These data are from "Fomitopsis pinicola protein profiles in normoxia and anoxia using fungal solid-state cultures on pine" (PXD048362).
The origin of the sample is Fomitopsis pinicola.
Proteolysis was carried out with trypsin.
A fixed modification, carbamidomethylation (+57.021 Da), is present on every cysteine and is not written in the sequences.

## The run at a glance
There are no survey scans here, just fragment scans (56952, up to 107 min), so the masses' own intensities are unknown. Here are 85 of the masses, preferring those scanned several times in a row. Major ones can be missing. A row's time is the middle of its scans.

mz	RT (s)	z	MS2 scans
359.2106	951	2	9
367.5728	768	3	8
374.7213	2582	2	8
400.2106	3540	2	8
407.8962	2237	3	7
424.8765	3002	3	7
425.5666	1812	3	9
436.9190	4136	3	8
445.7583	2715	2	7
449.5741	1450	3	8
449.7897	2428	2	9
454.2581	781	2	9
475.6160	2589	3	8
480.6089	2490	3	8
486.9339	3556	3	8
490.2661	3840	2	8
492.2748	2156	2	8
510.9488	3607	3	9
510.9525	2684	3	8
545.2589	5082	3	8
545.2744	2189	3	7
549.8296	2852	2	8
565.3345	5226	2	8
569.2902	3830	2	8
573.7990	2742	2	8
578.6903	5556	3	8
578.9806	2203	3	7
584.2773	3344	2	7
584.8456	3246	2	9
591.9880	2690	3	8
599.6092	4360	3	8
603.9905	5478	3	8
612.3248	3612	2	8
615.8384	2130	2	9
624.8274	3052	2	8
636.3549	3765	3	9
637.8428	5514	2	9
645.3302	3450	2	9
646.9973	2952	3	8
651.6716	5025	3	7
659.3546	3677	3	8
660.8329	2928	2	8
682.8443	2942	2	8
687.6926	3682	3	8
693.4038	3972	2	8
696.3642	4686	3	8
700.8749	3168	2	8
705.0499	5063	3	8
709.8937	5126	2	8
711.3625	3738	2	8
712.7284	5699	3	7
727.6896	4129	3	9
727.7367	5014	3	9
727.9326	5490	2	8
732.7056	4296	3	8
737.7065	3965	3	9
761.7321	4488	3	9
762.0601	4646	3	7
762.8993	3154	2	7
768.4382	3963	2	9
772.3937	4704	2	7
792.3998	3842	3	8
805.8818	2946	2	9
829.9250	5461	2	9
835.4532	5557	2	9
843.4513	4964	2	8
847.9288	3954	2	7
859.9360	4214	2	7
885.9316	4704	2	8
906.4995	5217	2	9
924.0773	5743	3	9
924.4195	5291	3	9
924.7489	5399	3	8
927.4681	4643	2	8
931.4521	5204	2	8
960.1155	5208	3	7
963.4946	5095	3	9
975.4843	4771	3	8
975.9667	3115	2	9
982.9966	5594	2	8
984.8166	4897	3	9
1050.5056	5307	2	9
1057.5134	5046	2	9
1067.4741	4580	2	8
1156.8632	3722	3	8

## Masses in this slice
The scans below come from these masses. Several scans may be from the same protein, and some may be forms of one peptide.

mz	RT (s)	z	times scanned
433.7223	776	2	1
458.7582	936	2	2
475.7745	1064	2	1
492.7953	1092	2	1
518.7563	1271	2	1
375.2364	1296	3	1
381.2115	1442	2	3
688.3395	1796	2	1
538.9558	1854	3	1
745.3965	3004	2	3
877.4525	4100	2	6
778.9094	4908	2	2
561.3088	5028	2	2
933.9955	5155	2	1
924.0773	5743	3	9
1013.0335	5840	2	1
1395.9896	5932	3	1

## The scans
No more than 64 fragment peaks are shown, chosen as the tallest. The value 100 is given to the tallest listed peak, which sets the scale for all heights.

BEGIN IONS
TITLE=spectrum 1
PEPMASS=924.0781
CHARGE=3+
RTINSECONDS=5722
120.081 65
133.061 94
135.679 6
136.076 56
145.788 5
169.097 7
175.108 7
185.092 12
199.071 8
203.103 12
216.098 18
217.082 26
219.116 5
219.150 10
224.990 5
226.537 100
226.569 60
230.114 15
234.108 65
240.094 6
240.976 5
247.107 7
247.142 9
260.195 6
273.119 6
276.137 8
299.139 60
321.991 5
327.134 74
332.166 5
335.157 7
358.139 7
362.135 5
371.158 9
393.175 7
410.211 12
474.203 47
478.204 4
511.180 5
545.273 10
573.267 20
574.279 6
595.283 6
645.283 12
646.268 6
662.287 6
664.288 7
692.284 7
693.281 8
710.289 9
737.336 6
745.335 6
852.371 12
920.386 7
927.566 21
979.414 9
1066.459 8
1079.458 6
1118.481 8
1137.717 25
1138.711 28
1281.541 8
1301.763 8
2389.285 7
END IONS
Candidate: YYFVYDAGSSQVGFATTQYTDATTN, 90%
Protein: Peptidase A1 domain-containing protein (FOMPIDRAFT_1029561, S8FUX5, Fomitopsis schrenkii)
Assigned peaks: y1 at 133.061, b2 at 327.134, y2 at 234.108, imm F at 120.081, a2 at 299.139, imm Y at 136.076, b3 at 474.203, y2-NH3 at 217.082, b4 at 573.267, y2-H2O at 216.098, internal TQ at 230.114, internal TT-H2O at 185.092, internal TT at 203.103, internal FV-CO at 219.150, a4 at 545.273, b8 at 979.414, internal FV at 247.142, internal GFA at 276.137, b9 at 1066.459, b11 at 1281.541, internal TQY at 393.175, internal TT-CO at 175.108, y3 at 335.157

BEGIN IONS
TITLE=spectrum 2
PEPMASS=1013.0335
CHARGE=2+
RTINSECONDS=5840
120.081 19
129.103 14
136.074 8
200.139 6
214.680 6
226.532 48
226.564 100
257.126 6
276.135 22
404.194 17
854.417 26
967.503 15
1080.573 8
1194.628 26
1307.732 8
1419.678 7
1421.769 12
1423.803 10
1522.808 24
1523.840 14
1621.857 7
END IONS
Candidate: FQQVTNINLIGTFLCTR, 99%
Protein: NAD-binding protein (FOMPIDRAFT_1023878, S8FFT7, Fomitopsis schrenkii)
Assigned peaks: y7 at 854.417, y10 at 1194.628, y13 at 1522.808, b2 at 276.135, imm F at 120.081, b3 at 404.194, y8 at 967.503, y12 at 1421.769, y11 at 1307.732, y9 at 1080.573, y14 at 1621.857, internal QQ at 257.126

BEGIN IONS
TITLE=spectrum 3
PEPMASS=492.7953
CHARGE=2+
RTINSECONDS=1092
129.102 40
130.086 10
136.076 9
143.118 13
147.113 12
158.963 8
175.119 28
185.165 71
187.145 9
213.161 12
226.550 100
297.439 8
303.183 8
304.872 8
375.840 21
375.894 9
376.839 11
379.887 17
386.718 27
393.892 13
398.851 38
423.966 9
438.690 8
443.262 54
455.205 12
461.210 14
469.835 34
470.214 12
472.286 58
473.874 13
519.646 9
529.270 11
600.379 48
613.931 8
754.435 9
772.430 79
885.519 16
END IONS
Candidate: VLGDKPSIR, 98%
Protein: SMP-30/Gluconolactonase/LRE-like region domain-containing protein (FOMPIDRAFT_1124674, S8FCI6, Fomitopsis schrenkii)
Assigned peaks: y7 at 772.430, a2 at 185.165, y4 at 472.286, y8++ at 443.262, y5 at 600.379, y1 at 175.119, y7++ at 386.718, y8 at 885.519, b2 at 213.161

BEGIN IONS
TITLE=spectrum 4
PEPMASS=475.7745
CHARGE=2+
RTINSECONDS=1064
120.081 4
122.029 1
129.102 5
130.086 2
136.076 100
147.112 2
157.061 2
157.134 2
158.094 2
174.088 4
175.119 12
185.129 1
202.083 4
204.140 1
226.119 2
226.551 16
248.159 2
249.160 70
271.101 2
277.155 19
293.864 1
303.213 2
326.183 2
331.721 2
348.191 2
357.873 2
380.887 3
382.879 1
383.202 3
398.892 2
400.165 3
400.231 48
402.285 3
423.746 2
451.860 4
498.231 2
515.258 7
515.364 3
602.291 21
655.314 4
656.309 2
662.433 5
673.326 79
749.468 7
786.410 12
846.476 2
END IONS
Candidate: NSSFIVKR, 90%
Protein: Ribosomal eL28/Mak16 domain-containing protein (FOMPIDRAFT_1024274, S8E3R2, Fomitopsis schrenkii)
Assigned peaks: y1 at 175.119, y6 at 749.468, y5 at 662.433, imm F at 120.081, a2 at 174.088, b2 at 202.083, y4 at 515.364, y3 at 402.285, y5++ at 331.721, y1-NH3 at 158.094, y2 at 303.213, b3-H2O at 271.101
Another precursor seems to contribute: YLASDGPAR [z=2] - b2 at 277.155, b3 at 348.191, y4 at 400.231, y5 at 515.258, y6 at 602.291, y7 at 673.326, y8 at 786.410

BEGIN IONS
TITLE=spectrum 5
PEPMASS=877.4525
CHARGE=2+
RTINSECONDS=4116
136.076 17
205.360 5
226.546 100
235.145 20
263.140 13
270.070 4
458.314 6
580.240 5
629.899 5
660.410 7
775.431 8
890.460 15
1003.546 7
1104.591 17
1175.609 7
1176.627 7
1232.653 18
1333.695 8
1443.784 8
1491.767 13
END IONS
Candidate: YVSATGATLDDTTGLLR, 99%
Protein: Peptidase A1 domain-containing protein (FOMPIDRAFT_1029561, S8FUX5, Fomitopsis schrenkii)
Assigned peaks: a2 at 235.145, y12 at 1232.653, imm Y at 136.076, y10 at 1104.591, y8 at 890.460, b2 at 263.140, y15 at 1491.767, y13 at 1333.695, y7 at 775.431, y9 at 1003.546, y6 at 660.410, y4 at 458.314

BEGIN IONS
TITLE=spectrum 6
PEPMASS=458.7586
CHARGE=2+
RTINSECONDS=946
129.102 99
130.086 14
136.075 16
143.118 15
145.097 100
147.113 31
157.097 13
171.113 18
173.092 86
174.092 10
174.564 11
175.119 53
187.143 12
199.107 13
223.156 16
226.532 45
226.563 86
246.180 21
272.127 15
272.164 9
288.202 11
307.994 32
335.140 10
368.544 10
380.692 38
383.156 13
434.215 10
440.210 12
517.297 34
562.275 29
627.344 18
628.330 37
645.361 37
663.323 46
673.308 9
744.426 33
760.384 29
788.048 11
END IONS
Candidate: LGTQDVGVK, 98%
Protein: Kinase-like protein (DAEQUDRAFT_724392, A0A165S1D2, Daedalea quercina)
Assigned peaks: y1-H2O at 129.102, y6-NH3 at 628.330, y6 at 645.361, y5 at 517.297, y1 at 147.113, y2 at 246.180, y6-H2O at 627.344, b2 at 171.113, a2 at 143.118, y1-NH3 at 130.086, b3 at 272.164

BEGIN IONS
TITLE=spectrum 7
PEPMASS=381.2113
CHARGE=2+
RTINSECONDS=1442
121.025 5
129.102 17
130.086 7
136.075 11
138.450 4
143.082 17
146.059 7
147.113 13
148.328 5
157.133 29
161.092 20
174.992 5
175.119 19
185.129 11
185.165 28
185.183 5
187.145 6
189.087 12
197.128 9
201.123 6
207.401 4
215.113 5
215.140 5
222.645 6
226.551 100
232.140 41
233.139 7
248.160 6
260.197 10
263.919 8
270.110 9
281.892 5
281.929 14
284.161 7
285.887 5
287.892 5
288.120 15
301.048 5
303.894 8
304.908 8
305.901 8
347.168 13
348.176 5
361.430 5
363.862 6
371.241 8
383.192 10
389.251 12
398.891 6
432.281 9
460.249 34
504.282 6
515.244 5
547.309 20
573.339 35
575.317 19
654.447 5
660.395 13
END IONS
Candidate: STLLDGR, 98%
Protein: NAD-binding protein (FOMPIDRAFT_1023878, S8FFT7, Fomitopsis schrenkii)
Assigned peaks: y2 at 232.140, y5 at 573.339, y4 at 460.249, a2 at 161.092, y1 at 175.119, y3 at 347.168, b2 at 189.087, b3-H2O at 284.161, y2-NH3 at 215.113

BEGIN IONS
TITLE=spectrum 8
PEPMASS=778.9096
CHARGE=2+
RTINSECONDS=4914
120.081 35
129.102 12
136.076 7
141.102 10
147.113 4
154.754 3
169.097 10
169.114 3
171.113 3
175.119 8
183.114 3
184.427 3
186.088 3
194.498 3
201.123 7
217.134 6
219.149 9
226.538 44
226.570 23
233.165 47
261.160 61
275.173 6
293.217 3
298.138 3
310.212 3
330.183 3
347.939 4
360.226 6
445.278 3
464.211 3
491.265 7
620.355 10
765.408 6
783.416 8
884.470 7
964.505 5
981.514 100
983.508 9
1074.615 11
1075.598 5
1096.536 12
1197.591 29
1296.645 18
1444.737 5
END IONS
Candidate: IFVTDPTYGFLQR, 99%
Protein: SMP-30/Gluconolactonase/LRE-like region domain-containing protein (FOMPIDRAFT_1124674, S8FCI6, Fomitopsis schrenkii)
Assigned peaks: y8 at 981.514, b2 at 261.160, a2 at 233.165, imm F at 120.081, y10 at 1197.591, y11 at 1296.645, y9 at 1096.536, y5 at 620.355, y1 at 175.119, y6 at 783.416, y8++ at 491.265, internal VT at 201.123, y7 at 884.470, imm Y at 136.076, b3 at 360.226, y8-NH3 at 964.505, internal VT-H2O at 183.114

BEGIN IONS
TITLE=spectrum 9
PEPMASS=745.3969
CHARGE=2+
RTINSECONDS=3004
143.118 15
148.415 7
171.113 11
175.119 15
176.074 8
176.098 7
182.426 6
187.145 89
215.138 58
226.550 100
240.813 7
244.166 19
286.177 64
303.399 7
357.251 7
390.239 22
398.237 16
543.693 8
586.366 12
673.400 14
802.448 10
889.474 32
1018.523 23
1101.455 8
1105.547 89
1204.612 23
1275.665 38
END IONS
Candidate: TIAVSESESGIQIR, 99%
Protein: Ribosomal eL28/Mak16 domain-containing protein (FOMPIDRAFT_1024274, S8E3R2, Fomitopsis schrenkii)
Assigned peaks: a2 at 187.145, y10 at 1105.547, b3 at 286.177, b2 at 215.138, y12 at 1275.665, y8 at 889.474, y9 at 1018.523, y11 at 1204.612, internal AV-CO at 143.118, y1 at 175.119, y6 at 673.400, y5 at 586.366, internal AV at 171.113, y7 at 802.448

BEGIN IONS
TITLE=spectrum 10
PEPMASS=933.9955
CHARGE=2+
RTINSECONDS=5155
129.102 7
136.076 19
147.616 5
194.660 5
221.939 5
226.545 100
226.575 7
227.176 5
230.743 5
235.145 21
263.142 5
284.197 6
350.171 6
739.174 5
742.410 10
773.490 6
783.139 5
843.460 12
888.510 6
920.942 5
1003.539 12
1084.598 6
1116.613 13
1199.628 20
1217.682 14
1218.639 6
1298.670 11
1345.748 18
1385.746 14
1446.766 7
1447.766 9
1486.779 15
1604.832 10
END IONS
Compared with scan 5, the neutral mass is about 113.09 Da heavier. Shared peaks include scan 5's b2. Shifted by that mass: that scan's y6 to 773.490 (y7 here), y7 to 888.510 (y8 here), y8 to 1003.539 (y9 here), y9 to 1116.613 (y10 here), y10 to 1217.682 (y11 here).
Candidate: YVSATGATLDDTTGLLRL, 99%
Protein: Peptidase A1 domain-containing protein (FOMPIDRAFT_1029561, S8FUX5, Fomitopsis schrenkii)
Assigned peaks: a2 at 235.145, imm Y at 136.076, y13 at 1345.748, y11 at 1217.682, y10 at 1116.613, y9 at 1003.539, y17-H2O++ at 843.460, y16 at 1604.832, y14 iso1 at 1447.766, y14 at 1446.766, y7 at 773.490, internal GLL at 284.197, y8 at 888.510, b3 at 350.171, b2 at 263.142

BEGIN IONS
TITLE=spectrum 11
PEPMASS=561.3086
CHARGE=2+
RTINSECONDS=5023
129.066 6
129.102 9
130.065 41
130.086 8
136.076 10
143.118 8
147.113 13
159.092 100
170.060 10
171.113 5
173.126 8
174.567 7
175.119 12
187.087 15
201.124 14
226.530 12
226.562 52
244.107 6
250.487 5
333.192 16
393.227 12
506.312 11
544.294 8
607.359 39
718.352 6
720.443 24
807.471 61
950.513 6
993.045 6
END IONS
Candidate: AGWSLTLFAR, 99%
Protein: NAD-binding protein (FOMPIDRAFT_1023878, S8FFT7, Fomitopsis schrenkii)
Assigned peaks: imm W at 159.092, y7 at 807.471, y5 at 607.359, y6 at 720.443, internal SL at 201.124, y3 at 393.227, y1 at 175.119, y4 at 506.312, b2 at 129.066, internal GW at 244.107

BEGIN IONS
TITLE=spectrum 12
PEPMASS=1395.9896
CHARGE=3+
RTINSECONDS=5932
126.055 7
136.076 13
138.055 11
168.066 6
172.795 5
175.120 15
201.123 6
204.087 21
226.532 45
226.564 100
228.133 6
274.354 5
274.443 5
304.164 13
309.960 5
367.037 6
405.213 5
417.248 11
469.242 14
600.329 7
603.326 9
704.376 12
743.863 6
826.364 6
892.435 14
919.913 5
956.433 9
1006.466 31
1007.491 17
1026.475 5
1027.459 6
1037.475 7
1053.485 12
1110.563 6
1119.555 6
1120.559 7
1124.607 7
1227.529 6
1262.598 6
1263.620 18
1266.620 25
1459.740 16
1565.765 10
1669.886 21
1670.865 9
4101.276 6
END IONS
Candidate: SLNTAIGGSTDYVYLVVSDM(ox)GSSGETGLEFINGMTWLER, 90%
Protein: Peptidase A1 domain-containing protein (FOMPIDRAFT_1029561, S8FUX5, Fomitopsis schrenkii)
Assigned peaks: y8 at 1006.466, y10 at 1266.620, y1 at 175.120, y7 at 892.435, b5-H2O at 469.242, y2 at 304.164, imm Y at 136.076, y5 at 704.376, y3 at 417.248, y13 at 1565.765, y4 at 603.326, y9 iso1 at 1120.559, b6 at 600.329, y9 at 1119.555, b13-NH3 at 1262.598, b2 at 201.123, internal IGG at 228.133

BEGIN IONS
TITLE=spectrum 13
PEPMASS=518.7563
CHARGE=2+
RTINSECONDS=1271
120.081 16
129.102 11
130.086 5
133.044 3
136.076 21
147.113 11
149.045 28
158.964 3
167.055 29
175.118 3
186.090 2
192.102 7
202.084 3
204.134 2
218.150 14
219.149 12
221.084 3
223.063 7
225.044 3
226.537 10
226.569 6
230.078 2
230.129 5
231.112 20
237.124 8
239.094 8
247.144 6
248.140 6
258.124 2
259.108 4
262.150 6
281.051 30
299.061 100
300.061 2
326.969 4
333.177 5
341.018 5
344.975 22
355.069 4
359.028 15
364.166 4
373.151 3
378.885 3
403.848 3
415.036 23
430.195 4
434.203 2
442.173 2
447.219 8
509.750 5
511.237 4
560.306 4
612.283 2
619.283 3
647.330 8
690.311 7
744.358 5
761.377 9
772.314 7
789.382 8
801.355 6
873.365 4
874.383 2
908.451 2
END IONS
Candidate: QFNSLNDAK, 99%
Protein: SMP-30/Gluconolactonase/LRE-like region domain-containing protein (FOMPIDRAFT_1124674, S8FCI6, Fomitopsis schrenkii)
Assigned peaks: imm F at 120.081, y2 at 218.150, y1-H2O at 129.102, y1 at 147.113, y7 at 761.377, y4 at 447.219, y6 at 647.330, b7-H2O at 801.355, a2 at 248.140, parent-H2O++ at 509.750, y3 at 333.177, y7-NH3 at 744.358, y1-NH3 at 130.086, y4-NH3 at 430.195, y5 at 560.306, b8-NH3 at 873.365, b2-NH3 at 259.108, b3-NH3 at 373.151, b2-H2O at 258.124, y8 at 908.451

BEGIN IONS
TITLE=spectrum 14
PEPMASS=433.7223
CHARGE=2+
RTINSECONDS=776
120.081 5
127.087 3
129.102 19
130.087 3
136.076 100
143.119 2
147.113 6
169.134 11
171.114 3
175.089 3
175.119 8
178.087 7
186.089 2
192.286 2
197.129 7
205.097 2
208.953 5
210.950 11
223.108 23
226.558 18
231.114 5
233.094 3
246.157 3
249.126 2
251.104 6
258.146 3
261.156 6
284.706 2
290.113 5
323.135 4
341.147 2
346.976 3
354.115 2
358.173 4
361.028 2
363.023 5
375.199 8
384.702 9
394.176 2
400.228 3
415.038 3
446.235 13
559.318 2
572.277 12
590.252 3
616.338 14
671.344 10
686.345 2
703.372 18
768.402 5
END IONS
Candidate: YSGLANNK, 99%
Protein: Ribosomal eL28/Mak16 domain-containing protein (FOMPIDRAFT_1024274, S8E3R2, Fomitopsis schrenkii)
Assigned peaks: imm Y at 136.076, a2 at 223.108, y1-H2O at 129.102, y7 at 703.372, y6 at 616.338, y4 at 446.235, y3 at 375.199, y2 at 261.156, y1 at 147.113, b2 at 251.104, b3-H2O at 290.113, y3-NH3 at 358.173, b2-H2O at 233.094, internal SGL at 258.146, internal GL at 171.114, y1-NH3 at 130.087, internal AN at 186.089, internal GL-CO at 143.119, y7-NH3 at 686.345, y5 at 559.318
Another precursor seems to contribute: VPVGDQPR [z=2] - y1 at 175.119, b2 at 197.129, y3 at 400.228, y5 at 572.277, y6 at 671.344, y7 at 768.402

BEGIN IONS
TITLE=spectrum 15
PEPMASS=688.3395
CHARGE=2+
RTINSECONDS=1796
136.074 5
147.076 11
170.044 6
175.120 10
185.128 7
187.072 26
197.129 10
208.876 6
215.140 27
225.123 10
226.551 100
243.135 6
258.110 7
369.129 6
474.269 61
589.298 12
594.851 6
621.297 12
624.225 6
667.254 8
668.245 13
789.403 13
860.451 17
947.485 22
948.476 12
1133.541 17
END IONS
Candidate: ELGESATVDPTTR, 99%
Protein: Glutathione synthetase (FOMPIDRAFT_1062658, S8F109, Fomitopsis schrenkii)
Assigned peaks: y4 at 474.269, a2 at 215.140, internal GE at 187.072, y9 at 947.485, y8 at 860.451, y11 at 1133.541, y5 at 589.298, y1 at 175.120, b2-H2O at 225.123, b2 at 243.135

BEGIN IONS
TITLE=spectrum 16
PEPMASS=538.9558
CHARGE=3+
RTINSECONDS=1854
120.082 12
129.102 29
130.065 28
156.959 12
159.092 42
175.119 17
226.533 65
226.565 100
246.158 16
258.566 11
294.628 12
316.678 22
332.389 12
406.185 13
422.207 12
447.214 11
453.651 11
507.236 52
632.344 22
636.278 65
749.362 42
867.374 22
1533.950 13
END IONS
Candidate: unknown
Part of the spectrum fits: EAHGQTGWLETCAR [z=3] - y1 at 175.119, y2 at 246.158, y3 at 406.185, y4 at 507.236, y5 at 636.278, y6 at 749.362, b8 at 867.374

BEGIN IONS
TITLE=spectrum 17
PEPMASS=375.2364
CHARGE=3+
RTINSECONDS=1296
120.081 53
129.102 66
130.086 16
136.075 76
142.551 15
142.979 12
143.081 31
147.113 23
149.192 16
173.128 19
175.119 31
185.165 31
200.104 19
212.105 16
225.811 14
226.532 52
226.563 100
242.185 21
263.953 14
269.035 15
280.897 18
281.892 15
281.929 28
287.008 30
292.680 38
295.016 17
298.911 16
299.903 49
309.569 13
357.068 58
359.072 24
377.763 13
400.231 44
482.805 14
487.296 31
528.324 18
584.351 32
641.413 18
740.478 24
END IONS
Candidate: AAQLVLKPQR, 99%
Protein: Glutathione synthetase (FOMPIDRAFT_1062658, S8F109, Fomitopsis schrenkii)
Assigned peaks: y3 at 400.231, y1 at 175.119, b2 at 143.081, y6 at 740.478, y4 at 528.324, y5 at 641.413, y8-NH3++ at 482.805

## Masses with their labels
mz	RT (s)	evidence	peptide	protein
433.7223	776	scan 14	YSGLANNK	Ribosomal eL28/Mak16 domain-containing protein (S8E3R2)
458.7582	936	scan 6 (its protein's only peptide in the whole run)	LGTQDVGVK	Kinase-like protein (A0A165S1D2) (rests on one peptide)
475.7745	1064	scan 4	NSSFIVKR	Ribosomal eL28/Mak16 domain-containing protein (S8E3R2)
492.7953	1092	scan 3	VLGDKPSIR	SMP-30/Gluconolactonase/LRE-like region domain-containing protein (S8FCI6)
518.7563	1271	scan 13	QFNSLNDAK	SMP-30/Gluconolactonase/LRE-like region domain-containing protein (S8FCI6)
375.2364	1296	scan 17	AAQLVLKPQR	Glutathione synthetase (S8F109)
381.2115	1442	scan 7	STLLDGR	NAD-binding protein (S8FFT7)
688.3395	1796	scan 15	ELGESATVDPTTR	Glutathione synthetase (S8F109)
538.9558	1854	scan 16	unknown	-
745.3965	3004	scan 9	TIAVSESESGIQIR	Ribosomal eL28/Mak16 domain-containing protein (S8E3R2)
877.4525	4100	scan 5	YVSATGATLDDTTGLLR	Peptidase A1 domain-containing protein (S8FUX5)
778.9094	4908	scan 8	IFVTDPTYGFLQR	SMP-30/Gluconolactonase/LRE-like region domain-containing protein (S8FCI6)
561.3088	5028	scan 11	AGWSLTLFAR	NAD-binding protein (S8FFT7)
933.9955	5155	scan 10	YVSATGATLDDTTGLLRL	Peptidase A1 domain-containing protein (S8FUX5)
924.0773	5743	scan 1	YYFVYDAGSSQVGFATTQYTDATTN	Peptidase A1 domain-containing protein (S8FUX5)
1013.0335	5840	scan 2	FQQVTNINLIGTFLCTR	NAD-binding protein (S8FFT7)
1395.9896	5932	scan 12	SLNTAIGGSTDYVYLVVSDM(ox)GSSGETGLEFINGMTWLER	Peptidase A1 domain-containing protein (S8FUX5)

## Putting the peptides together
- Scans 1, 5, 10 and 12: 4 peptides of Peptidase A1 domain-containing protein (FOMPIDRAFT_1029561, S8FUX5, Fomitopsis schrenkii). These scans cover residues 310-327 and 359-422 of its 422 residues.
- Scans 2, 7 and 11: 3 peptides of NAD-binding protein (FOMPIDRAFT_1023878, S8FFT7, Fomitopsis schrenkii). These scans cover residues 27-36, 105-121 and 168-174 of its 250 residues.
- Scans 3, 8 and 13: 3 peptides of SMP-30/Gluconolactonase/LRE-like region domain-containing protein (FOMPIDRAFT_1124674, S8FCI6, Fomitopsis schrenkii). These scans cover residues 83-91, 221-229 and 237-249 of its 412 residues.
- Scans 4, 9 and 14: 3 peptides of Ribosomal eL28/Mak16 domain-containing protein (FOMPIDRAFT_1024274, S8E3R2, Fomitopsis schrenkii). These scans cover residues 13-20 and 42-63 of its 144 residues.
- Scans 15 and 17: 2 peptides of Glutathione synthetase (FOMPIDRAFT_1062658, S8F109, Fomitopsis schrenkii). These scans cover residues 256-268 and 384-393 of its 506 residues.